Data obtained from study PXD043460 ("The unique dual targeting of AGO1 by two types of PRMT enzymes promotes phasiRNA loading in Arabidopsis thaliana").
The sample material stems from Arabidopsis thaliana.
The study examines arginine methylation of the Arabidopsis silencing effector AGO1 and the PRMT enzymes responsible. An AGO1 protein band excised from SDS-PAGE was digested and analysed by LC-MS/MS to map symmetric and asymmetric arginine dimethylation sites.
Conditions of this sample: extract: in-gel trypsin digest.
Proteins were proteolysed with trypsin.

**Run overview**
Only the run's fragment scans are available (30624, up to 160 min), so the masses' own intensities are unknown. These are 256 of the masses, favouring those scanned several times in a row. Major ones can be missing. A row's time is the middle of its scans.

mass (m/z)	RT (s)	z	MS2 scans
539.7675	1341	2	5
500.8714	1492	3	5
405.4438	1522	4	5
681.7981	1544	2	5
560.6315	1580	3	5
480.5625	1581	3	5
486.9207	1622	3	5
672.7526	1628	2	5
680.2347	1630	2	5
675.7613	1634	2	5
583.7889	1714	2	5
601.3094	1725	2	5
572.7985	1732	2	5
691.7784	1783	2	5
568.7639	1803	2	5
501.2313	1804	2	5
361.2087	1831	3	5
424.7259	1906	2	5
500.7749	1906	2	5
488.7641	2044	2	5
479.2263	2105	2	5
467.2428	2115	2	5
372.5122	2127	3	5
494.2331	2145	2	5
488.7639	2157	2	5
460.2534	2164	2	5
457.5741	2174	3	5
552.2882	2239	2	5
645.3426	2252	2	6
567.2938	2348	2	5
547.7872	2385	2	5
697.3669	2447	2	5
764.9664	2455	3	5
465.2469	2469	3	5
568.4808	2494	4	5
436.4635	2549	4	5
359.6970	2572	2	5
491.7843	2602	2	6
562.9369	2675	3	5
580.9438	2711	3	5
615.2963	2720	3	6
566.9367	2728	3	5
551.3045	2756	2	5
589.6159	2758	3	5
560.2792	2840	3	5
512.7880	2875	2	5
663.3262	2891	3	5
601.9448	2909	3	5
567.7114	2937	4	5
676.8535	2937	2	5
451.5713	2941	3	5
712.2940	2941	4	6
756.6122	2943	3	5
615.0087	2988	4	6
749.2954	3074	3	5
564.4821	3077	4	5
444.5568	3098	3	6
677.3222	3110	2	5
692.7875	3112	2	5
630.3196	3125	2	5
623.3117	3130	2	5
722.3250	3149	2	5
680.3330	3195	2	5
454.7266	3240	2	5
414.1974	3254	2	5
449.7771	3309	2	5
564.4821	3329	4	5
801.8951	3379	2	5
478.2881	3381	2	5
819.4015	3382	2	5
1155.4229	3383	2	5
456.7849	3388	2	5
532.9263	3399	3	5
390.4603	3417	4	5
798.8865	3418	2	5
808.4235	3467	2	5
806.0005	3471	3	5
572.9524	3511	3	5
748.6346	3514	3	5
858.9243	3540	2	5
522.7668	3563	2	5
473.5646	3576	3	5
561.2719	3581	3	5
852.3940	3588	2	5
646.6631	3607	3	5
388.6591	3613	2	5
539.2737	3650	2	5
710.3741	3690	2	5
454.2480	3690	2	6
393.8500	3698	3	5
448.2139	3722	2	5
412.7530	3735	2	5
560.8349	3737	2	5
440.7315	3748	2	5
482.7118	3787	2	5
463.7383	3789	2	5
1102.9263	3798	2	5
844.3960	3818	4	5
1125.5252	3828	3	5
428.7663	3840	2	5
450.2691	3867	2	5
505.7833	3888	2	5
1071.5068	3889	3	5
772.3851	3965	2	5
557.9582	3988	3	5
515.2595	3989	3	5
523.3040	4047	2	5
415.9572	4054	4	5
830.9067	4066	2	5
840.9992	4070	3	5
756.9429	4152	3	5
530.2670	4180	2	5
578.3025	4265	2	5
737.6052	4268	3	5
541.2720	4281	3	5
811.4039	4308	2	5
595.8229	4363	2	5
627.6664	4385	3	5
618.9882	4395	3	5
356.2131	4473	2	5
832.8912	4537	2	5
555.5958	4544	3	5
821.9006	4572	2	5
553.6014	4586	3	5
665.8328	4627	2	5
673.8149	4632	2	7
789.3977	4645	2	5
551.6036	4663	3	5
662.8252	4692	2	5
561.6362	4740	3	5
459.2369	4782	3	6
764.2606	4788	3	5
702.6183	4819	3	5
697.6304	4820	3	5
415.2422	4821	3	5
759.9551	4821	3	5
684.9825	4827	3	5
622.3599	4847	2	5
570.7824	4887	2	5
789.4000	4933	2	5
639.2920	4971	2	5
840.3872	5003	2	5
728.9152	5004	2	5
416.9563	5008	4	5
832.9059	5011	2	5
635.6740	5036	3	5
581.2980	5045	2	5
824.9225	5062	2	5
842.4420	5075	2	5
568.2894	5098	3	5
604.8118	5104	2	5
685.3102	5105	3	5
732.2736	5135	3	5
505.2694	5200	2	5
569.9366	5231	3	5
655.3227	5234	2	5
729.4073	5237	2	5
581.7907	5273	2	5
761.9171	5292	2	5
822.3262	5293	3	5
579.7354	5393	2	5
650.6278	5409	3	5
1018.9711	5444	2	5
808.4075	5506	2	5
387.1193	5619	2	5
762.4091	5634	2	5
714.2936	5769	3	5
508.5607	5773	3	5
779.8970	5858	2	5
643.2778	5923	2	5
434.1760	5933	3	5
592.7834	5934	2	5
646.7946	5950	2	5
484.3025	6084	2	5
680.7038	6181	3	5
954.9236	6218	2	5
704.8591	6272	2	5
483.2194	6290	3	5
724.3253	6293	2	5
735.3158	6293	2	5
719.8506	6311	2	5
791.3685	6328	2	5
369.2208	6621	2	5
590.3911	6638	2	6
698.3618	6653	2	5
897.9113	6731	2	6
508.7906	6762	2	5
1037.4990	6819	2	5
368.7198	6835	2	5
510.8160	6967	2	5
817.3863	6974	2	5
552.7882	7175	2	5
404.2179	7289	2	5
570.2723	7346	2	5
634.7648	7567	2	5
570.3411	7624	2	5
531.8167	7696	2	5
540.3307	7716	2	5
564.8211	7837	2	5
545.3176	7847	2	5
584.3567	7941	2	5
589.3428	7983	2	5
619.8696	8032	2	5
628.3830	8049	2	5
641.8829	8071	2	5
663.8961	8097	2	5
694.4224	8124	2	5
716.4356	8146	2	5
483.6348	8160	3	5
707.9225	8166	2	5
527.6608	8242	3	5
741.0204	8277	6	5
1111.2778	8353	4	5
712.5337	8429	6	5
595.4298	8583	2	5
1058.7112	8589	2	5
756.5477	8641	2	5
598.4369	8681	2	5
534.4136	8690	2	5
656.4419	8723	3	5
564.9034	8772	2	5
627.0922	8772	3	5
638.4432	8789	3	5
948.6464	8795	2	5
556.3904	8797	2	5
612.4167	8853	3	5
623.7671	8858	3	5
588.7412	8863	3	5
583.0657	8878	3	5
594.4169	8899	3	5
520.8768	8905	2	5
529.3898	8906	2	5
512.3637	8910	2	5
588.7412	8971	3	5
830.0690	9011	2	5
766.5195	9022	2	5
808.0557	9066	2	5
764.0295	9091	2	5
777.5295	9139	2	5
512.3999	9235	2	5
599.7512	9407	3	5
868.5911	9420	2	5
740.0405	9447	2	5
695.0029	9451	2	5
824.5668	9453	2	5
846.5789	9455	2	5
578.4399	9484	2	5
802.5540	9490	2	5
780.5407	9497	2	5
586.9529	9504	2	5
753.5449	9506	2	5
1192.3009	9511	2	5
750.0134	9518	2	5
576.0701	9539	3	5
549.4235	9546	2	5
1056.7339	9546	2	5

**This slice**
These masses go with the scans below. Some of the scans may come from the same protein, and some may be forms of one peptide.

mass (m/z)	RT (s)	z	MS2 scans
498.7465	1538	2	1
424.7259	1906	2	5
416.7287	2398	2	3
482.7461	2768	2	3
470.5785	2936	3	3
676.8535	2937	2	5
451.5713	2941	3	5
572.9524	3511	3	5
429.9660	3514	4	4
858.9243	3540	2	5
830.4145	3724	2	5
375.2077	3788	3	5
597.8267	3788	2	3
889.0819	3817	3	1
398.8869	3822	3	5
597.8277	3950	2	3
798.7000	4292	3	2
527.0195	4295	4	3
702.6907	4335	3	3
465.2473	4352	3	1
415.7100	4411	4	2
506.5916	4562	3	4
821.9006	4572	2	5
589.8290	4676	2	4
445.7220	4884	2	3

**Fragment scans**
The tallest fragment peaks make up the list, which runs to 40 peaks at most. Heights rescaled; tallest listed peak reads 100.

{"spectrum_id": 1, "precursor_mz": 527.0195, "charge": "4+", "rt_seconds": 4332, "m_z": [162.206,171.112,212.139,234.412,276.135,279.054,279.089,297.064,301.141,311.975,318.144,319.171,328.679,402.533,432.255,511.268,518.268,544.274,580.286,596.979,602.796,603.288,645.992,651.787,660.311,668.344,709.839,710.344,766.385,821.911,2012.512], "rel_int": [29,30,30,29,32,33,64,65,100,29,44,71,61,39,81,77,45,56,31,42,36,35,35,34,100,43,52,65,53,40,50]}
Top hit: AVM(+15.99)KQLVDNYRDSHLGSR
Confidence in the match: 99%
From: Protein argonaute 1 (AGO1, O04379)
Matched peaks: b2 = 171.112 | M(+15.99)K internal = 276.135 | b3 = 318.144 | y3 = 319.171 | y6++ = 328.679 | y4 = 432.255 | y13+++ = 511.268 | y10++ = 602.796 | y11-NH3++ = 651.787 | y11++ = 660.311 | y12++ = 709.839 | y12++ isotope = 710.344 | y13++ = 766.385 | y14-NH3++ = 821.911

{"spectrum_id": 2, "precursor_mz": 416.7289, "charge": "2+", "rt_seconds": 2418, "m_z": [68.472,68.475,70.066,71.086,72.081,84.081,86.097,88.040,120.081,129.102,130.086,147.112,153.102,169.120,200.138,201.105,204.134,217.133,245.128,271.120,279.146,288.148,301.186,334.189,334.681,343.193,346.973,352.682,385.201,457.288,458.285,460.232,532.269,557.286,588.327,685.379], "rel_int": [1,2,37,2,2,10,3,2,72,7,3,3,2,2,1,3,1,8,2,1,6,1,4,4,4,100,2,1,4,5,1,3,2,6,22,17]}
Top hit: FPMRPGK
Confidence in the match: 99%
From: Protein argonaute 1 (AGO1, O04379)
Matched peaks: immonium P = 70.066 | immonium K-NH3 = 84.081 | immonium F = 120.081 | y1-H2O = 129.102 | y1-NH3 = 130.086 | y1 = 147.112 | y2 = 204.134 | a2 = 217.133 | b2 = 245.128 | MR internal = 288.148 | y3 = 301.186 | y6-NH3++ = 334.681 | y6++ = 343.193 | PMR internal = 385.201 | y4 = 457.288 | b4 = 532.269 | y5 = 588.327 | y6 = 685.379

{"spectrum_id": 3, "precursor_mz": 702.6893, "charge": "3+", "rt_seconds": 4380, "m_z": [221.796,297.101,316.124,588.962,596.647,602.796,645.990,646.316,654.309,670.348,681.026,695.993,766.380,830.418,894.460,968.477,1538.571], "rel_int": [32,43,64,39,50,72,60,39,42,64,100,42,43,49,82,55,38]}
Top hit: AVM(+15.99)KQLVDNYRDSHLGSR selected as M+1
Confidence in the match: 60%
From: Protein argonaute 1 (AGO1, O04379), if the peptide is right
Matched peaks: y15+++ = 596.647 | y10++ = 602.796 | b6-NH3 = 670.348 | parent-CH4SO+++ = 681.026 | y13++ = 766.380 | y14++ = 830.418 | y15++ = 894.460

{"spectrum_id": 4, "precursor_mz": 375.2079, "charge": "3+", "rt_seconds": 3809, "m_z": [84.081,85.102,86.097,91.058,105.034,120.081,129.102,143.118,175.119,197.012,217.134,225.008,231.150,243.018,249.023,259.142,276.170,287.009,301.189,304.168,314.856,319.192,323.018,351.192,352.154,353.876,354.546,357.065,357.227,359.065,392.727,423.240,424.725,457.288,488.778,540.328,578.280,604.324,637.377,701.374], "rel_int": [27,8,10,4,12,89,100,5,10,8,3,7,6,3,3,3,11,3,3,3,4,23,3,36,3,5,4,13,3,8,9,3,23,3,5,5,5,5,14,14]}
Compared with scan 2, this peptide measures about 291.16 Da heavier. The peaks in common include that scan's y3 and y4. Shifted by that mass, divided by the ion's charge: scan 2's y6++ to 488.778 (y8++ here).
Top hit: FKFPM(+15.99)RPGK
Confidence in the match: 95%
From: Protein argonaute 1 (AGO1, O04379)
Matched peaks: immonium K-NH3 = 84.081 | immonium F = 120.081 | y1-H2O = 129.102 | b2-NH3 = 259.142 | b2 = 276.170 | y3 = 301.189 | y6-CH4SO++ = 319.192 | y6++ = 351.192 | parent-CH4SO+++ = 353.876 | y7-CH4SO++ = 392.727 | b3 = 423.240 | y7++ = 424.725 | y4 = 457.288 | y8++ = 488.778 | y5-CH4SO = 540.328 | y5 = 604.324 | y6-CH4SO = 637.377 | y6 = 701.374

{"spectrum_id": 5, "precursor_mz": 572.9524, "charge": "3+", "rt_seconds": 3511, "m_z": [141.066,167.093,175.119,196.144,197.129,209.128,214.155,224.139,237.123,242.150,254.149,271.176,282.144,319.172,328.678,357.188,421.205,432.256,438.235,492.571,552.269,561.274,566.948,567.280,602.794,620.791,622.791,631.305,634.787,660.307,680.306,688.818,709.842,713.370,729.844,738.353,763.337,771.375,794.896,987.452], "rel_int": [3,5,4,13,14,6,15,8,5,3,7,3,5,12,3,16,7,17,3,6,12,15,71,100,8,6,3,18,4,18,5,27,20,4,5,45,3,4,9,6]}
Top hit: QLVDNYRDSH(+57.02)LGSR
Confidence in the match: 65%
From: Protein argonaute 1 (AGO1, O04379), if the peptide is right
Matched peaks: y1 = 175.119 | a2 = 214.155 | b2-H2O = 224.139 | b2 = 242.150 | y3 = 319.172 | y6++ = 357.188 | y4 = 432.256 | b4-H2O = 438.235 | y12+++ = 492.571 | parent-H2O+++ = 566.948 | parent-NH3+++ = 567.280 | y10-NH3++ = 622.791 | y10++ = 631.305 | b10-NH3++ = 634.787 | y11-NH3++ = 680.306 | y11++ = 688.818 | y6 = 713.370 | y12-NH3++ = 729.844 | y12++ = 738.353 | y13++ = 794.896 | b8-NH3 = 987.452

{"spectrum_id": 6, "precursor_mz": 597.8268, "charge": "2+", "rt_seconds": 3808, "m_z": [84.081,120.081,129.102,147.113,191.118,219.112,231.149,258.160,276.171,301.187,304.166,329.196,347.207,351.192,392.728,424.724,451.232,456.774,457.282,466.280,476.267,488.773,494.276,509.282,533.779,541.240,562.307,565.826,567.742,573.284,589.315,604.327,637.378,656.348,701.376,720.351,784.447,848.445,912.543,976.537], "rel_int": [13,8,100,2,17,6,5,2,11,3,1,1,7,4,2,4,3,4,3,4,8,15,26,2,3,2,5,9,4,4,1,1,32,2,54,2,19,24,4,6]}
Against scan 4, this peptide measures about 71.04 Da heavier. Shared peaks include that scan's y3, y5, y6, y6++, y7++ and y8++. Shifted by that mass: scan 4's b2 to 347.207 (b3 here), b3 to 494.276 (b4 here).
Top hit: AFKFPM(+15.99)RPGK
Confidence in the match: 99%
From: Protein argonaute 1 (AGO1, O04379)
Matched peaks: immonium K-NH3 = 84.081 | immonium F = 120.081 | y1-H2O = 129.102 | y1 = 147.113 | a2 = 191.118 | b2 = 219.112 | FK internal = 276.171 | y3 = 301.187 | b3-H2O = 329.196 | b3 = 347.207 | y6++ = 351.192 | y7-CH4SO++ = 392.728 | y7++ = 424.724 | y8-CH4SO++ = 456.774 | a4 = 466.280 | b4-H2O = 476.267 | y8++ = 488.773 | b4 = 494.276 | y9++ = 562.307 | parent-CH4SO++ = 565.826 | parent-NH3++ = 589.315 | y5 = 604.327 | y6-CH4SO = 637.378 | y6 = 701.376 | b6-H2O = 720.351 | y7-CH4SO = 784.447 | y7 = 848.445 | y8-CH4SO = 912.543 | y8 = 976.537

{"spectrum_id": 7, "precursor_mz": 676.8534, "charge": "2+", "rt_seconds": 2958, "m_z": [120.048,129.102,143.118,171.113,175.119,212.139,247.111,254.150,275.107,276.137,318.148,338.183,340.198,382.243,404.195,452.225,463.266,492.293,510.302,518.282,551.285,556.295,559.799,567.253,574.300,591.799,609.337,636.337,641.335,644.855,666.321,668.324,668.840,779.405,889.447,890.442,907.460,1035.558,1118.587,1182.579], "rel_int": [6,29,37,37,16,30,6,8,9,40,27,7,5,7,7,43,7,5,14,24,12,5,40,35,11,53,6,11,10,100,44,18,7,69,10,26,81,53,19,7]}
Top hit: AVM(+15.99)KQLVDNYR
Confidence in the match: 99%
From: Protein argonaute 1 (AGO1, O04379)
Matched peaks: a2 = 143.118 | b2 = 171.113 | y1 = 175.119 | VM(+15.99) internal = 247.111 | b3-CH4SO = 254.150 | M(+15.99)K internal = 276.137 | b3 = 318.148 | y2 = 338.183 | b4-CH4SO = 382.243 | M(+15.99)KQ internal = 404.195 | y3 = 452.225 | b5-CH4SO = 510.302 | y8++ = 518.282 | b5-H2O = 556.295 | y9-CH4SO++ = 559.799 | y4 = 567.253 | b5 = 574.300 | y9++ = 591.799 | y10-CH4SO++ = 609.337 | y10++ = 641.335 | parent-CH4SO++ = 644.855 | y5 = 666.321 | y6 = 779.405 | y7-H2O = 889.447 | y7-NH3 = 890.442 | y7 = 907.460 | y8 = 1035.558

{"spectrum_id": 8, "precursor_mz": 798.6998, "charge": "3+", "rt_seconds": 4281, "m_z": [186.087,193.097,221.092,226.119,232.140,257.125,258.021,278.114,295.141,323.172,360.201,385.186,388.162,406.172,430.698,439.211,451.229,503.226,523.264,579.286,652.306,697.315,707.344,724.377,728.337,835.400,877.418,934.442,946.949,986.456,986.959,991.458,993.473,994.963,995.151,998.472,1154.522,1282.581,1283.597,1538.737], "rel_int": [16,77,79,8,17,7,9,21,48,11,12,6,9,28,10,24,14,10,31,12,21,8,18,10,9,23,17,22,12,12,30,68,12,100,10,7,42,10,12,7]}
Top hit: GYGQPPQQQQQYGGPQEYQGR
Confidence in the match: 99%
From: Protein argonaute 1 (AGO1, O04379)
Matched peaks: GQ internal = 186.087 | a2 = 193.097 | b2 = 221.092 | QP internal = 226.119 | y2 = 232.140 | QQ internal = 257.125 | b3 = 278.114 | QPP internal = 323.172 | y3 = 360.201 | QQQ internal = 385.186 | b4-H2O = 388.162 | b4 = 406.172 | y7-NH3++ = 430.698 | y7++ = 439.211 | QPPQ internal = 451.229 | b5 = 503.226 | y4 = 523.264 | PPQQQ internal = 579.286 | y5 = 652.306 | y12-NH3++ = 697.315 | PPQQQQ internal = 707.344 | b7 = 728.337 | y7 = 877.418 | y8 = 934.442 | y17-NH3++ = 986.456 | y9 = 991.458 | y17++ = 994.963 | y10 = 1154.522 | y11 = 1282.581

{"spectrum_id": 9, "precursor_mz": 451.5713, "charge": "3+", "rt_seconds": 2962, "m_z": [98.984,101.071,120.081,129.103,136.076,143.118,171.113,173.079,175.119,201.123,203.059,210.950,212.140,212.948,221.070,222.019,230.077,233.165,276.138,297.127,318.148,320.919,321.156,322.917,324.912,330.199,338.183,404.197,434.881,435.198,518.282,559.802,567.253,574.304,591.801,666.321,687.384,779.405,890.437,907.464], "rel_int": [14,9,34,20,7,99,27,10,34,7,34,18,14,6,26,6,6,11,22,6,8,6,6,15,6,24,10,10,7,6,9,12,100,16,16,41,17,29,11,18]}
Same neutral mass as scan 7, in a different charge state and at about the same time. The peaks in common include that scan's y1, y2, y4, y5, y6, y7, y8++ and y9++.
Top hit: AVM(+15.99)KQLVDNYR
Confidence in the match: 99%
From: Protein argonaute 1 (AGO1, O04379)
Matched peaks: immonium Q = 101.071 | immonium Y = 136.076 | a2 = 143.118 | b2 = 171.113 | y1 = 175.119 | DN internal = 230.077 | M(+15.99)K internal = 276.138 | b3 = 318.148 | y2-NH3 = 321.156 | y2 = 338.183 | M(+15.99)KQ internal = 404.197 | y3-NH3 = 435.198 | y8++ = 518.282 | y9-CH4SO++ = 559.802 | y4 = 567.253 | b5 = 574.304 | y9++ = 591.801 | y5 = 666.321 | b6 = 687.384 | y6 = 779.405 | y7-NH3 = 890.437 | y7 = 907.464

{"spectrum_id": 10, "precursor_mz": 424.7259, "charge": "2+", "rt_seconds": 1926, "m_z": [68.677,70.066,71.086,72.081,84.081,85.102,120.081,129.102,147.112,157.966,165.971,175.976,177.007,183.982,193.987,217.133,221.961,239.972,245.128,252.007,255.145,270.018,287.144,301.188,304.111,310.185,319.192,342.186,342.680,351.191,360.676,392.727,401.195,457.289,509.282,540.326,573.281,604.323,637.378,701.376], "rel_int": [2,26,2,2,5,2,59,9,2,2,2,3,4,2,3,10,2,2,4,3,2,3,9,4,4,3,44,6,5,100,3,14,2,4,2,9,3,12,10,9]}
Relative to scan 2, this peptide measures about 15.99 Da heavier. Recurring here: that scan's b2, y1, y3 and y4. Moved by the same mass, divided by the ion's charge: scan 2's y5 to 604.323, y6 to 701.376, y6++ to 351.191.
Top hit: FPM(+15.99)RPGK
Confidence in the match: 99%
From: Protein argonaute 1 (AGO1, O04379)
Matched peaks: immonium P = 70.066 | immonium K-NH3 = 84.081 | immonium F = 120.081 | y1-H2O = 129.102 | y1 = 147.112 | a2 = 217.133 | b2 = 245.128 | y3 = 301.188 | y6-CH4SO++ = 319.192 | y6-NH3++ = 342.680 | y6++ = 351.191 | parent-CH4SO++ = 392.727 | PM(+15.99)R internal = 401.195 | y4 = 457.289 | y5-CH4SO = 540.326 | y5 = 604.323 | y6-CH4SO = 637.378 | y6 = 701.376

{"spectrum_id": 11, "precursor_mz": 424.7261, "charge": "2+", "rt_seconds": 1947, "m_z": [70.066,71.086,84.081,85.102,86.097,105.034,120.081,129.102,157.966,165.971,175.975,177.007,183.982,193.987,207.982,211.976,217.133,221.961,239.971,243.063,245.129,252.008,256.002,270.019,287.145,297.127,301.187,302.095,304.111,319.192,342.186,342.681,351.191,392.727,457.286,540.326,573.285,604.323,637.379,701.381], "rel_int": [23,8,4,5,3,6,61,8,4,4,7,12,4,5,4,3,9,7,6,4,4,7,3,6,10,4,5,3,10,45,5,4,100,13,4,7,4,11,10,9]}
Same precursor as scan 10 and at about the same time. Recurring here: scan 10's b2, y3, y4, y5, y6 and y6++.
Top hit: FPM(+15.99)RPGK
Confidence in the match: 95%
From: Protein argonaute 1 (AGO1, O04379)
Matched peaks: immonium P = 70.066 | immonium K-NH3 = 84.081 | immonium F = 120.081 | y1-H2O = 129.102 | a2 = 217.133 | b2 = 245.129 | y3 = 301.187 | y6-CH4SO++ = 319.192 | y6-NH3++ = 342.681 | y6++ = 351.191 | parent-CH4SO++ = 392.727 | y4 = 457.286 | y5-CH4SO = 540.326 | y5 = 604.323 | y6-CH4SO = 637.379 | y6 = 701.381

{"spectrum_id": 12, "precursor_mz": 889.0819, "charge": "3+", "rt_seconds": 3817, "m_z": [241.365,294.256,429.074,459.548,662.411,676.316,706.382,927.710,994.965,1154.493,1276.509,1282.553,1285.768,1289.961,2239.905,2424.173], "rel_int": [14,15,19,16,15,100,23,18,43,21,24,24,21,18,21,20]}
Top hit: GGRGYGQPPQQQQQYGGPQEYQGR selected as M+1
Confidence in the match: 60%
From: Protein argonaute 1 (AGO1, O04379), if the peptide is right
Matched peaks: b7 = 676.316 | y17++ = 994.965

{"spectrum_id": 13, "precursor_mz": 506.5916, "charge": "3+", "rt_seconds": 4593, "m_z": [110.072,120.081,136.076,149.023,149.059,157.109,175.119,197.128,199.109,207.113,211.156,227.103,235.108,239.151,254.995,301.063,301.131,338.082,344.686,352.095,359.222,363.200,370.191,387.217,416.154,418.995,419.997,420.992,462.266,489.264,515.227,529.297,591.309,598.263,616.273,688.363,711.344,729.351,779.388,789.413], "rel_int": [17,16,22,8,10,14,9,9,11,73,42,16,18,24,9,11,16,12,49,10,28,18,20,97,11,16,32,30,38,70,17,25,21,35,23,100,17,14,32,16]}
Top hit: HYDVTITPEVTSR
Confidence in the match: 99%
From: Protein argonaute 1 (AGO1, O04379)
Matched peaks: immonium H = 110.072 | immonium Y = 136.076 | y1-H2O = 157.109 | y1 = 175.119 | b2 = 301.131 | y6++ = 344.686 | y3 = 363.200 | b3 = 416.154 | y4 = 462.266 | b4 = 515.227 | y5 = 591.309 | b5-H2O = 598.263 | b5 = 616.273 | y6 = 688.363 | b6-H2O = 711.344 | b6 = 729.351 | y7 = 789.413

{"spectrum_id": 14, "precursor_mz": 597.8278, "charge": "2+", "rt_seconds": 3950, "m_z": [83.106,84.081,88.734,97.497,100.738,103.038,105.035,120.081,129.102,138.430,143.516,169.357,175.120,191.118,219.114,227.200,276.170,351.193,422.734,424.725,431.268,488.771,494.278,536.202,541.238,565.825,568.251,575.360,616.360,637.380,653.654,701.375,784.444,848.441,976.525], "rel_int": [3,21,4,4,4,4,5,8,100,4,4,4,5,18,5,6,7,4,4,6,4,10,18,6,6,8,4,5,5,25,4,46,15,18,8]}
Top hit: AFKFPMRP(+15.99)GK
Confidence in the match: 25%
Other possibilities: AFKFPM(+15.99)RPGK (prob. 15%)
From: Protein argonaute 1 (AGO1, O04379), if the peptide is right
Matched peaks under the best match: immonium K-NH3 = 84.081 | immonium F = 120.081 | y1-H2O = 129.102 | a2 = 191.118 | b2 = 219.114 | y6++ = 351.193 | y7++ = 424.725 | y8++ = 488.771 | b4 = 494.278 | y6 = 701.375 | y7 = 848.441 | y8 = 976.525

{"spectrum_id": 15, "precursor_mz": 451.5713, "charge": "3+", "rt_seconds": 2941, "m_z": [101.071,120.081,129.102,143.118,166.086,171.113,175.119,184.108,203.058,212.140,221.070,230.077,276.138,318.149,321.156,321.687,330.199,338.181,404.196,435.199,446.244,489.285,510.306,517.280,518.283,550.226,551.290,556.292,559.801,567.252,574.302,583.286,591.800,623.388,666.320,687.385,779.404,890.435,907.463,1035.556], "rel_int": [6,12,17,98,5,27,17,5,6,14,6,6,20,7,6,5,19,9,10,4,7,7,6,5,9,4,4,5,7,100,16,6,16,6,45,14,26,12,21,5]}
The same precursor as scan 9 and at about the same time. Shared peaks include that scan's y1, y2, y4, y5, y6, y7, y8++ and y9++.
Top hit: AVM(+15.99)KQLVDNYR
Confidence in the match: 99%
From: Protein argonaute 1 (AGO1, O04379)
Matched peaks: immonium Q = 101.071 | a2 = 143.118 | b2 = 171.113 | y1 = 175.119 | DN internal = 230.077 | M(+15.99)K internal = 276.138 | b3 = 318.149 | y2-NH3 = 321.156 | y2 = 338.181 | M(+15.99)KQ internal = 404.196 | y3-NH3 = 435.199 | b4 = 446.244 | b5-CH4SO = 510.306 | M(+15.99)KQL internal = 517.280 | y8++ = 518.283 | y4-NH3 = 550.226 | b5-H2O = 556.292 | y9-CH4SO++ = 559.801 | y4 = 567.252 | b5 = 574.302 | y9-NH3++ = 583.286 | y9++ = 591.800 | b6-CH4SO = 623.388 | y5 = 666.320 | b6 = 687.385 | y6 = 779.404 | y7-NH3 = 890.435 | y7 = 907.463 | y8 = 1035.556

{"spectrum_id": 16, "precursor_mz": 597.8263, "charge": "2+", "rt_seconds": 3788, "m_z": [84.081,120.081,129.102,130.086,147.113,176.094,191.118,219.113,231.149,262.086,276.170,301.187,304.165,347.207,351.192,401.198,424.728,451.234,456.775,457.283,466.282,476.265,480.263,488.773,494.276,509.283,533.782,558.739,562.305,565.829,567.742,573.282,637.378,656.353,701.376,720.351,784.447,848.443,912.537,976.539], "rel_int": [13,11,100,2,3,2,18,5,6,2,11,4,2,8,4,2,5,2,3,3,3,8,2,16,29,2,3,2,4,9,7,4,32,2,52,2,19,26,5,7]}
The same precursor as scan 6 and at about the same time. The peaks in common include that scan's y3, y6, y6++, y7, y7++, y8, y8++ and y9++.
Top hit: AFKFPM(+15.99)RPGK
Confidence in the match: 98%
From: Protein argonaute 1 (AGO1, O04379)
Matched peaks: immonium K-NH3 = 84.081 | immonium F = 120.081 | y1-H2O = 129.102 | y1-NH3 = 130.086 | y1 = 147.113 | a2 = 191.118 | b2 = 219.113 | FK internal = 276.170 | y3 = 301.187 | b3 = 347.207 | y6++ = 351.192 | PM(+15.99)R internal = 401.198 | y7++ = 424.728 | y8-CH4SO++ = 456.775 | y4 = 457.283 | a4 = 466.282 | b4-H2O = 476.265 | y8-NH3++ = 480.263 | y8++ = 488.773 | b4 = 494.276 | y9++ = 562.305 | parent-CH4SO++ = 565.829 | y6-CH4SO = 637.378 | y6 = 701.376 | b6-H2O = 720.351 | y7-CH4SO = 784.447 | y7 = 848.443 | y8-CH4SO = 912.537 | y8 = 976.539

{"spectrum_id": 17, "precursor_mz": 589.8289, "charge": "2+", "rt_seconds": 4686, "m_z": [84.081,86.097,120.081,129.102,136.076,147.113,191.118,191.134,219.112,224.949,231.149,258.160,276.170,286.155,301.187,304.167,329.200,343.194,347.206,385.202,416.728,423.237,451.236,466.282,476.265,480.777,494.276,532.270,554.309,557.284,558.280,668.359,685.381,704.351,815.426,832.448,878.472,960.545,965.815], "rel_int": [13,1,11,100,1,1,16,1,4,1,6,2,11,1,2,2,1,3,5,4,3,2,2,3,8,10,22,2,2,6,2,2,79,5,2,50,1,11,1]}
Relative to scan 16, this peptide measures about 15.99 Da lighter. Shared peaks include that scan's b2, b3, b4, y1 and y3. Shifted by that mass, divided by the ion's charge: scan 16's y6 to 685.381, y6++ to 343.194, y7 to 832.448, y7++ to 416.728, y8 to 960.545.
Top hit: AFKFPMRPGK
Confidence in the match: 99%
From: Protein argonaute 1 (AGO1, O04379)
Matched peaks: immonium K-NH3 = 84.081 | immonium F = 120.081 | y1-H2O = 129.102 | y1 = 147.113 | a2 = 191.118 | b2 = 219.112 | FK internal = 276.170 | y5-NH3++ = 286.155 | y3 = 301.187 | b3-H2O = 329.200 | y6++ = 343.194 | b3 = 347.206 | PMR internal = 385.202 | y7++ = 416.728 | FKF internal = 423.237 | a4 = 466.282 | b4-H2O = 476.265 | y8++ = 480.777 | b4 = 494.276 | FPMR internal = 532.270 | y9++ = 554.309 | y6-NH3 = 668.359 | y6 = 685.381 | b6-H2O = 704.351 | y7-NH3 = 815.426 | y7 = 832.448 | b7 = 878.472 | y8 = 960.545

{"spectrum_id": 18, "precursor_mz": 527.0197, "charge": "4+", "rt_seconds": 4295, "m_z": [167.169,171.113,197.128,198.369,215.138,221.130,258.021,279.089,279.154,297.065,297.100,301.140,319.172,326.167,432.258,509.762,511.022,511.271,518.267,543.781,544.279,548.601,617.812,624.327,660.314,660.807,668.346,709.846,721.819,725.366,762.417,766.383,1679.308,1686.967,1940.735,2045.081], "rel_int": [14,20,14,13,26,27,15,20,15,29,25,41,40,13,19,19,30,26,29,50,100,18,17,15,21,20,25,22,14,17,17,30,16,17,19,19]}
The same precursor as scan 1. The peaks in common include scan 1's b2, y3, y4, y11++, y12++ and y13++.
Top hit: AVM(+15.99)KQLVDNYRDSHLGSR
Confidence in the match: 90%
From: Protein argonaute 1 (AGO1, O04379)
Matched peaks: b2 = 171.113 | y3 = 319.172 | y4 = 432.258 | parent-CH4SO++++ = 511.022 | parent-CH4SO++++ isotope = 511.271 | y11++ = 660.314 | y12++ = 709.846 | b12++ = 725.366 | y13++ = 766.383

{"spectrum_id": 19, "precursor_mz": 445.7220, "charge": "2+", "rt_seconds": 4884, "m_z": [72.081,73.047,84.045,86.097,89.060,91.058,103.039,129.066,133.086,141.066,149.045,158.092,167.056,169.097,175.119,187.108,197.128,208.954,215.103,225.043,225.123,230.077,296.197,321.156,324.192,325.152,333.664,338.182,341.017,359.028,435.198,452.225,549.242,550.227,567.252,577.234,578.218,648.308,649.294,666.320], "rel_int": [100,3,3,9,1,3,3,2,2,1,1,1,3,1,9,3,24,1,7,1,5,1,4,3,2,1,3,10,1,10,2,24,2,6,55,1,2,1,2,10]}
Compared with scan 9, this peptide measures about 462.26 Da lighter. Shared peaks include scan 9's y1, y2, y4 and y5. Shifted by that mass: scan 9's b6 to 225.123 (b2 here).
Top hit: (-17.03)-QLVDNYR
Confidence in the match: 99%
From: Protein argonaute 1 (AGO1, O04379)
Matched peaks: immonium V = 72.081 | a1 = 84.045 | immonium L/I = 86.097 | y1-NH3 = 158.092 | y1 = 175.119 | VD-CO internal = 187.108 | a2 = 197.128 | VD internal = 215.103 | b2 = 225.123 | DN internal = 230.077 | a3 = 296.197 | y2-NH3 = 321.156 | b3 = 324.192 | y5-NH3++ = 325.152 | y5++ = 333.664 | y2 = 338.182 | y3-NH3 = 435.198 | y3 = 452.225 | y4-H2O = 549.242 | y4-NH3 = 550.227 | y4 = 567.252 | y5-H2O = 648.308 | y5-NH3 = 649.294 | y5 = 666.320

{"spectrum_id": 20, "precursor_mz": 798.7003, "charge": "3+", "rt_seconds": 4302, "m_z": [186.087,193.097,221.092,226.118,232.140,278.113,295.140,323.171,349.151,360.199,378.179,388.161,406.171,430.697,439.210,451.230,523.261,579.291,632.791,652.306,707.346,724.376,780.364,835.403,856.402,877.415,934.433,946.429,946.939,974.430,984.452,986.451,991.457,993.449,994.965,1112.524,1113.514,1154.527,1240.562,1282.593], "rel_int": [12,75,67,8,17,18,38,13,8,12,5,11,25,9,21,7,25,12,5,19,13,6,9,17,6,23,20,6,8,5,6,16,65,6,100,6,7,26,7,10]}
The same precursor as scan 8 and at about the same time. Shared peaks include that scan's y5, y7, y7++, y8, y9, y10, y11 and y17++.
Top hit: GYGQPPQQQQQYGGPQEYQGR
Confidence in the match: 99%
From: Protein argonaute 1 (AGO1, O04379)
Matched peaks: GQ internal = 186.087 | a2 = 193.097 | b2 = 221.092 | QP internal = 226.118 | y2 = 232.140 | b3 = 278.113 | QPP internal = 323.171 | YGQ internal = 349.151 | y3 = 360.199 | a4 = 378.179 | b4-H2O = 388.161 | b4 = 406.171 | y7-NH3++ = 430.697 | y7++ = 439.210 | QPPQ internal = 451.230 | y4 = 523.261 | PPQQQ internal = 579.291 | y11-H2O++ = 632.791 | y5 = 652.306 | PPQQQQ internal = 707.346 | y6 = 780.364 | b8 = 856.402 | y7 = 877.415 | y8 = 934.433 | y16++ = 946.429 | y16++ isotope = 946.939 | y9-NH3 = 974.430 | b9 = 984.452 | y17-NH3++ = 986.451 | y9 = 991.457 | y17++ = 994.965 | b10 = 1112.524 | y10 = 1154.527 | b11 = 1240.562 | y11 = 1282.593

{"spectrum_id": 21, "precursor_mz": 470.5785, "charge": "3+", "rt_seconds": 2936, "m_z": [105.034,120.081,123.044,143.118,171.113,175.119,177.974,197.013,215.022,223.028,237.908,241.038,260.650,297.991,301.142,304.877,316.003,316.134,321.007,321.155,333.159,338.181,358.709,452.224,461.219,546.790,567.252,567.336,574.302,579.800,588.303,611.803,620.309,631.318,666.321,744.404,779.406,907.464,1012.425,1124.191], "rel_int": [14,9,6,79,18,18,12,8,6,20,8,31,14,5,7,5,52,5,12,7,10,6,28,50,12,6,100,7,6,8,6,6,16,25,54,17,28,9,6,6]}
Relative to scan 7, the neutral mass is about 57.02 Da heavier. Recurring here: that scan's b2, y1, y2, y3, y4, y5, y6 and y7. Moved by the same mass, divided by the ion's charge: that scan's b5 to 631.318, y8++ to 546.790, y9++ to 620.309.
Top hit: AVM(+15.99)K(+57.02)QLVDNYR
Confidence in the match: 75%
From: Protein argonaute 1 (AGO1, O04379), if the peptide is right
Matched peaks: a2 = 143.118 | b2 = 171.113 | y1 = 175.119 | y2-NH3 = 321.155 | M(+15.99)K(+57.02) internal = 333.159 | y2 = 338.181 | y3 = 452.224 | M(+15.99)K(+57.02)Q internal = 461.219 | y8++ = 546.790 | y4 = 567.252 | M(+15.99)K(+57.02)QL internal = 574.302 | y9-NH3++ = 611.803 | y9++ = 620.309 | b5 = 631.318 | y5 = 666.321 | b6 = 744.404 | y6 = 779.406 | y7 = 907.464

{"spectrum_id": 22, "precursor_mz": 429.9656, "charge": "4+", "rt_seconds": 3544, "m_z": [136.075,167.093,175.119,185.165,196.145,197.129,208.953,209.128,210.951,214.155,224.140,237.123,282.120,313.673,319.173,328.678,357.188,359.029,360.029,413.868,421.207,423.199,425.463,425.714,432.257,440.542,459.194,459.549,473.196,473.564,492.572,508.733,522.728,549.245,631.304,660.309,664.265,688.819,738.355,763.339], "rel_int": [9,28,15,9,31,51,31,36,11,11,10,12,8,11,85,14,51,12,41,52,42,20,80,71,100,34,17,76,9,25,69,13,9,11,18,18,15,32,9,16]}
Top hit: QLVDNYRDSH(+57.02)LGSR
Confidence in the match: 50%
Other possibilities: QLVDNYRD(+57.02)SHLGSR (prob. 25%)
From: Protein argonaute 1 (AGO1, O04379), if the peptide is right
Matched peaks under the best match: immonium Y = 136.075 | y1 = 175.119 | a2 = 214.155 | b2-H2O = 224.140 | SH(+57.02) internal = 282.120 | y5++ = 313.673 | y3 = 319.173 | y6++ = 357.188 | y10+++ = 421.207 | parent-H2O++++ = 425.463 | parent-NH3++++ = 425.714 | y4 = 432.257 | y11+++ = 459.549 | y12+++ = 492.572 | DNYR internal = 549.245 | y10++ = 631.304 | y11++ = 688.819 | y12++ = 738.355

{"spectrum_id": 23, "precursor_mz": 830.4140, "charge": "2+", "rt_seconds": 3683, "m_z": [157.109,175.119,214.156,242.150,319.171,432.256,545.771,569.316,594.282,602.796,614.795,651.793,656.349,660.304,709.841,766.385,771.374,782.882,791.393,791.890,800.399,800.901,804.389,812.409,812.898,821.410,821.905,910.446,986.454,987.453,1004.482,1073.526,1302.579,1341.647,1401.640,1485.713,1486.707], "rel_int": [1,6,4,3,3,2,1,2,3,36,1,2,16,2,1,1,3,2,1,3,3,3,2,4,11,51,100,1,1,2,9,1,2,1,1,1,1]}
Relative to scan 1, this peptide measures about 445.24 Da lighter. Shared peaks include scan 1's y3, y4, y10++, y11++, y12++ and y13++.
Top hit: QLVDNYRDSHLGSR
Confidence in the match: 99%
From: Protein argonaute 1 (AGO1, O04379)
Matched peaks: y1-H2O = 157.109 | y1 = 175.119 | a2 = 214.156 | b2 = 242.150 | y3 = 319.171 | y4 = 432.256 | y9++ = 545.771 | y5 = 569.316 | y10-NH3++ = 594.282 | y10++ = 602.796 | b10++ = 614.795 | y11-NH3++ = 651.793 | y6 = 656.349 | y11++ = 660.304 | y12++ = 709.841 | y13++ = 766.385 | y7 = 771.374 | parent-H2O++ = 821.410 | parent-NH3++ = 821.905 | y8-NH3 = 910.446 | b8-NH3 = 987.453 | b8 = 1004.482 | y11-NH3 = 1302.579 | b11 = 1341.647 | y12-NH3 = 1401.640 | b13 = 1485.713 | b13 isotope = 1486.707

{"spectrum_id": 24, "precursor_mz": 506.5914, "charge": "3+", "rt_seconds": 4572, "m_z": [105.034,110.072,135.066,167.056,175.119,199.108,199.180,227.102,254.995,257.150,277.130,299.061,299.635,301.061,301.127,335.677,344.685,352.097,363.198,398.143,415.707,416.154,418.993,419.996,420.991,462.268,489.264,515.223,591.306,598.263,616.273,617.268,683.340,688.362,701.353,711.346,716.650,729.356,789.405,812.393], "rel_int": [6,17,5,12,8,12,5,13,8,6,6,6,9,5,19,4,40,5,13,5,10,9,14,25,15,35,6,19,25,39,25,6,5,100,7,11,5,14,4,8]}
The same precursor as scan 13 and at about the same time. Shared peaks include scan 13's b6, y1, y3, y4, y5, y6, y6++ and y7.
Top hit: HYDVTITPEVTSR
Confidence in the match: 99%
From: Protein argonaute 1 (AGO1, O04379)
Matched peaks: immonium H = 110.072 | y1 = 175.119 | TP internal = 199.108 | PE internal = 227.102 | b5-H2O++ = 299.635 | b2 = 301.127 | y6-H2O++ = 335.677 | y6++ = 344.685 | y3 = 363.198 | b3-H2O = 398.143 | b7++ = 415.707 | b3 = 416.154 | y4 = 462.268 | b4 = 515.223 | y5 = 591.306 | b5-H2O = 598.263 | b5 = 616.273 | y6 = 688.362 | b6-H2O = 711.346 | b6 = 729.356 | y7 = 789.405 | b7-H2O = 812.393

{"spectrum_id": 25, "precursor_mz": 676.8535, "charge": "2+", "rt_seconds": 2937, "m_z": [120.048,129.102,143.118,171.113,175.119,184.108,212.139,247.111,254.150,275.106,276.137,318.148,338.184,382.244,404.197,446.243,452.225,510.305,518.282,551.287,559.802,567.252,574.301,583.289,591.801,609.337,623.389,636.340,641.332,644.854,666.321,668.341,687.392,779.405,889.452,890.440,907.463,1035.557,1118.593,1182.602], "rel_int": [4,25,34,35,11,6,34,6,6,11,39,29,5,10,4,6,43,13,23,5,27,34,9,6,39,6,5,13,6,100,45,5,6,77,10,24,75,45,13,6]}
Same precursor as scan 7 and at about the same time. The peaks in common include scan 7's y4, y5, y6, y7, y8, y8++, y9++ and y10++.
Top hit: AVM(+15.99)KQLVDNYR
Confidence in the match: 99%
From: Protein argonaute 1 (AGO1, O04379)
Matched peaks: a2 = 143.118 | b2 = 171.113 | y1 = 175.119 | VM(+15.99) internal = 247.111 | b3-CH4SO = 254.150 | M(+15.99)K internal = 276.137 | b3 = 318.148 | y2 = 338.184 | b4-CH4SO = 382.244 | M(+15.99)KQ internal = 404.197 | b4 = 446.243 | y3 = 452.225 | b5-CH4SO = 510.305 | y8++ = 518.282 | y9-CH4SO++ = 559.802 | y4 = 567.252 | b5 = 574.301 | y9-NH3++ = 583.289 | y9++ = 591.801 | y10-CH4SO++ = 609.337 | b6-CH4SO = 623.389 | y10++ = 641.332 | parent-CH4SO++ = 644.854 | y5 = 666.321 | parent-NH3++ = 668.341 | b6 = 687.392 | y6 = 779.405 | y7-H2O = 889.452 | y7-NH3 = 890.440 | y7 = 907.463 | y8 = 1035.557 | y9-CH4SO = 1118.593 | y9 = 1182.602

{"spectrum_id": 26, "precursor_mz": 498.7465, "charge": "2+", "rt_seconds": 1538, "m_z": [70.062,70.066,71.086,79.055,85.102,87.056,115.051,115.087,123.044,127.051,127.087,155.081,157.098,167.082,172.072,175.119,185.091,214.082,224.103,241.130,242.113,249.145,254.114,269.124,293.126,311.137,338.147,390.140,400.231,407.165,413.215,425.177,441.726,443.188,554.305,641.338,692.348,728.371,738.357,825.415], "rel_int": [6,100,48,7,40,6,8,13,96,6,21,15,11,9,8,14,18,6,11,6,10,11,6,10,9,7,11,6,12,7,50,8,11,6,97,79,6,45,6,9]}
Top hit: GGGPSSGPPQR
Confidence in the match: 99%
From: Protein argonaute 1 (AGO1, O04379)
Matched peaks: immonium P = 70.066 | a2 = 87.056 | b2 = 115.051 | GP-CO internal = 127.087 | GP internal = 155.081 | PS-CO internal = 157.098 | PS-H2O internal = 167.082 | b3 = 172.072 | y1 = 175.119 | PS internal = 185.091 | GPS-H2O internal = 224.103 | a4 = 241.130 | GPS internal = 242.113 | b4 = 269.124 | b5-H2O = 338.147 | y3 = 400.231 | y8++ = 413.215 | b6-H2O = 425.177 | y9++ = 441.726 | b6 = 443.188 | y5 = 554.305 | y6 = 641.338 | y7 = 728.371 | y8 = 825.415

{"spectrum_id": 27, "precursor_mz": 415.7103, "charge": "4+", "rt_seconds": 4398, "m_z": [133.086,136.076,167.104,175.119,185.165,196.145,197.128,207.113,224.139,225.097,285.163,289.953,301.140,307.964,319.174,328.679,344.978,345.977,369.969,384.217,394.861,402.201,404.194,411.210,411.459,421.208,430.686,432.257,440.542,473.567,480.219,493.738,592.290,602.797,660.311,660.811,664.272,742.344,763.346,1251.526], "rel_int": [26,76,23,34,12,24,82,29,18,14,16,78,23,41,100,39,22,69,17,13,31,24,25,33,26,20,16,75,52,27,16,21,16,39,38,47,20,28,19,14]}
The same neutral mass as scan 23, at another charge, but 12 min later. Shared peaks include scan 23's y1, y3, y4, y10++ and y11++.
Top hit: QLVDNYRDSHLGSR
Confidence in the match: 99%
From: Protein argonaute 1 (AGO1, O04379)
Matched peaks: immonium Y = 136.076 | y1 = 175.119 | b2-H2O = 224.139 | SH internal = 225.097 | y5++ = 285.163 | y3 = 319.174 | y6++ = 328.679 | y10+++ = 402.201 | parent-H2O++++ = 411.210 | parent-NH3++++ = 411.459 | y4 = 432.257 | y11+++ = 440.542 | y12+++ = 473.567 | b8-H2O++ = 493.738 | y10++ = 602.797 | y11++ = 660.311 | y11++ isotope = 660.811

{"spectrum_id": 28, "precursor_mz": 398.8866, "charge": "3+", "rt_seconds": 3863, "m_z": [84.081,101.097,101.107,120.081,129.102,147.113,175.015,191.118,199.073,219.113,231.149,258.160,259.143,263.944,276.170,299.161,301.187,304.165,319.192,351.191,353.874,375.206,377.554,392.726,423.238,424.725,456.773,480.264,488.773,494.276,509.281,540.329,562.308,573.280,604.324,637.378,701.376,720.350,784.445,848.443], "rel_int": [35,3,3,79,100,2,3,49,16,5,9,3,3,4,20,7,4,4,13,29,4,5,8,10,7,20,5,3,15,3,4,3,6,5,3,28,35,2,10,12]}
The same neutral mass as scan 16, in a different charge state. The peaks in common include that scan's y1, y3, y6, y6++, y7, y7++, y8++ and y9++.
Top hit: AFKFPM(+15.99)RPGK
Confidence in the match: 98%
From: Protein argonaute 1 (AGO1, O04379)
Matched peaks: immonium K-NH3 = 84.081 | immonium K = 101.107 | immonium F = 120.081 | y1-H2O = 129.102 | y1 = 147.113 | a2 = 191.118 | b2 = 219.113 | FK internal = 276.170 | y3 = 301.187 | y6-CH4SO++ = 319.192 | y6++ = 351.191 | y9+++ = 375.206 | parent-CH4SO+++ = 377.554 | y7-CH4SO++ = 392.726 | FKF internal = 423.238 | y7++ = 424.725 | y8-CH4SO++ = 456.773 | y8-NH3++ = 480.264 | y8++ = 488.773 | b4 = 494.276 | y5-CH4SO = 540.329 | y9++ = 562.308 | y5 = 604.324 | y6-CH4SO = 637.378 | y6 = 701.376 | b6-H2O = 720.350 | y7-CH4SO = 784.445 | y7 = 848.443

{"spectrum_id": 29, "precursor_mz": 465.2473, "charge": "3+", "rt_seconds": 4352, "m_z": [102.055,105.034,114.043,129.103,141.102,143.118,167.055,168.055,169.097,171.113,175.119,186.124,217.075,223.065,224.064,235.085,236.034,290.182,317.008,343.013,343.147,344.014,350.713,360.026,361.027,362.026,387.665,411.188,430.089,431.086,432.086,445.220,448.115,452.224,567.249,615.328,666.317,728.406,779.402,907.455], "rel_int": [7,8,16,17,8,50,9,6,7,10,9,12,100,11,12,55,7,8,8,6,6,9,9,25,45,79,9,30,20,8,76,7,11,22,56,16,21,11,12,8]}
Against scan 25, this peptide measures about 41.03 Da heavier. Recurring here: scan 25's b2, y1, y3, y4, y5, y6 and y7. Moved by the same mass: that scan's b5 to 615.328, b6 to 728.406.
Top hit: AVMK(+57.02)QLVDNYR
Confidence in the match: 70%
Other possibilities: AVM(+57.02)KQLVDNYR (prob. 5%)
From: Protein argonaute 1 (AGO1, O04379), if the peptide is right
Matched peaks under the best match: a2 = 143.118 | b2 = 171.113 | y1 = 175.119 | MK(+57.02)Q internal = 445.220 | y3 = 452.224 | y4 = 567.249 | b5 = 615.328 | y5 = 666.317 | b6 = 728.406 | y6 = 779.402 | y7 = 907.455

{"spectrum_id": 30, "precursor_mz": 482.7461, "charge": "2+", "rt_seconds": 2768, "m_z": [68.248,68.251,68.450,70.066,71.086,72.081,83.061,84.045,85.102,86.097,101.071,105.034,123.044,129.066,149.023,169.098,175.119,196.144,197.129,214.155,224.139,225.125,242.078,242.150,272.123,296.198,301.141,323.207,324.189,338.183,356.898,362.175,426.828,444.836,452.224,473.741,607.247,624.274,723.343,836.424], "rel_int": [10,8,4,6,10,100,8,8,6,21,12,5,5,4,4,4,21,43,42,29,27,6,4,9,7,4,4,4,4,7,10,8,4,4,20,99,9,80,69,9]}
Compared with scan 19, the neutral mass is about 74.05 Da heavier. Shared peaks include that scan's y1, y2 and y3.
Top hit: QLVD(+57.02)NYR
Confidence in the match: 90%
From: Protein argonaute 1 (AGO1, O04379)
Matched peaks: immonium V = 72.081 | immonium Q-NH3 = 84.045 | immonium L/I = 86.097 | a1 = 101.071 | y1 = 175.119 | a2 = 214.155 | b2-H2O = 224.139 | b2-NH3 = 225.125 | b2 = 242.150 | VD(+57.02) internal = 272.123 | b3-H2O = 323.207 | b3-NH3 = 324.189 | y2 = 338.183 | y5++ = 362.175 | y3 = 452.224 | parent-H2O++ = 473.741 | y4-NH3 = 607.247 | y4 = 624.274 | y5 = 723.343 | y6 = 836.424

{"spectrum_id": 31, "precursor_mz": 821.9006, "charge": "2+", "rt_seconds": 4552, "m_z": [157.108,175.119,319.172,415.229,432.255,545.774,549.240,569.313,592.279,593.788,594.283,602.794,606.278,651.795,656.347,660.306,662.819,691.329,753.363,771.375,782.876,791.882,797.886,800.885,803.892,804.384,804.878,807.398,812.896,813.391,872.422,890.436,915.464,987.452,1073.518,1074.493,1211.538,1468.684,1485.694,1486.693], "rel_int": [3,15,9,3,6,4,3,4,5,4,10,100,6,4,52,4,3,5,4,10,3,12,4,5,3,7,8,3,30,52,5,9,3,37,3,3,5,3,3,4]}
Against scan 27, this peptide measures about 17.03 Da lighter. The peaks in common include that scan's y1, y3, y4, y10++ and y11++.
Top hit: (-17.03)-QLVDNYRDSHLGSR
Confidence in the match: 99%
From: Protein argonaute 1 (AGO1, O04379)
Matched peaks: y1-H2O = 157.108 | y1 = 175.119 | y3 = 319.172 | y4-NH3 = 415.229 | y4 = 432.255 | y9++ = 545.774 | DNYR internal = 549.240 | y5 = 569.313 | y10-H2O++ = 593.788 | y10-NH3++ = 594.283 | y10++ = 602.794 | b10++ = 606.278 | y11-NH3++ = 651.795 | y6 = 656.347 | y11++ = 660.306 | b11++ = 662.819 | b12++ = 691.329 | y7-H2O = 753.363 | y7 = 771.375 | parent-H2O++ = 812.896 | parent-NH3++ = 813.391 | b7 = 872.422 | b8 = 987.452 | y9-NH3 = 1073.518 | b9 = 1074.493 | b10 = 1211.538 | b13 = 1468.684

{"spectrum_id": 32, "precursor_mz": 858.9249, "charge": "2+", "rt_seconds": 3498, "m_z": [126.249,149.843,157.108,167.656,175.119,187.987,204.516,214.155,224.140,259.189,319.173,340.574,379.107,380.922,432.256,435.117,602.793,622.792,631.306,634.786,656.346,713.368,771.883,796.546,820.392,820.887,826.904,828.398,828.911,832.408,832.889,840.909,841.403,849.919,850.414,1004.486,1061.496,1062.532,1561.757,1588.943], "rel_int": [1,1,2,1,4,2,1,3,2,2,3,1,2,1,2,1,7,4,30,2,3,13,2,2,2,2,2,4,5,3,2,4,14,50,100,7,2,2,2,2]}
Top hit: QLVDNYRDSH(+57.02)LGSR
Confidence in the match: 30%
Other possibilities: QLVDNYRD(+57.02)SHLGSR (prob. 5%)
From: Protein argonaute 1 (AGO1, O04379), if the peptide is right
Matched peaks under the best match: y1-H2O = 157.108 | y1 = 175.119 | a2 = 214.155 | b2-H2O = 224.140 | y3 = 319.173 | y4 = 432.256 | y10-NH3++ = 622.792 | y10++ = 631.306 | b10-NH3++ = 634.786 | y6 = 713.368 | y7 = 828.398 | parent-H2O++ = 849.919 | parent-NH3++ = 850.414 | b8 = 1004.486

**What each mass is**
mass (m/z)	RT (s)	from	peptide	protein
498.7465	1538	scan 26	GGGPSSGPPQR	AGO1
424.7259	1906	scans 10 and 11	FPM(+15.99)RPGK	AGO1
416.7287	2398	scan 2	FPMRPGK	AGO1
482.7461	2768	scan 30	QLVD(+57.02)NYR	AGO1
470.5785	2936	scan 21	AVM(+15.99)K(+57.02)QLVDNYR (uncertain)	AGO1, if the peptide is right
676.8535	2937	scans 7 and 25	AVM(+15.99)KQLVDNYR	AGO1
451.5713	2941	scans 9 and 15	AVM(+15.99)KQLVDNYR	AGO1
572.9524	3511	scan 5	QLVDNYRDSH(+57.02)LGSR (uncertain)	AGO1, if the peptide is right
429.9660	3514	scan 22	QLVDNYRDSH(+57.02)LGSR (only a guess)	AGO1, if the peptide is right
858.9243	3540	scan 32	QLVDNYRDSH(+57.02)LGSR (only a guess)	AGO1, if the peptide is right
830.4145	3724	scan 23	QLVDNYRDSHLGSR	AGO1
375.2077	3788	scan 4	FKFPM(+15.99)RPGK	AGO1
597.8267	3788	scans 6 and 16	AFKFPM(+15.99)RPGK	AGO1
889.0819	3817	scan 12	GGRGYGQPPQQQQQYGGPQEYQGR selected as M+1 (uncertain)	AGO1, if the peptide is right
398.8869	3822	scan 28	AFKFPM(+15.99)RPGK	AGO1
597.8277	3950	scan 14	AFKFPMRP(+15.99)GK (only a guess)	AGO1, if the peptide is right
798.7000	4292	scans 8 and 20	GYGQPPQQQQQYGGPQEYQGR	AGO1
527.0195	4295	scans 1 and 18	AVM(+15.99)KQLVDNYRDSHLGSR	AGO1
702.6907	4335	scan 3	AVM(+15.99)KQLVDNYRDSHLGSR selected as M+1 (uncertain)	AGO1, if the peptide is right
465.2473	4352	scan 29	AVMK(+57.02)QLVDNYR (uncertain)	AGO1, if the peptide is right
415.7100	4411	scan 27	QLVDNYRDSHLGSR	AGO1
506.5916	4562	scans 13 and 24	HYDVTITPEVTSR	AGO1
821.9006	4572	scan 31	(-17.03)-QLVDNYRDSHLGSR	AGO1
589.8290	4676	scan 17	AFKFPMRPGK	AGO1
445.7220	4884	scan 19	(-17.03)-QLVDNYR	AGO1

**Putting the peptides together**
- Scans 1, 2, 4, 6, 7, 8, 9, 10, 11, 13, 15, 16, 17, 18, 19, 20, 23, 24, 25, 26, 27, 28, 30 and 31: 10 peptides of Protein argonaute 1 (AGO1, O04379). These scans cover residues 63-83, 102-112, 176-185, 210-222 and 227-244 of its 1048 residues. Scans 3, 5, 12, 14, 21, 22, 29 and 32 may belong here too.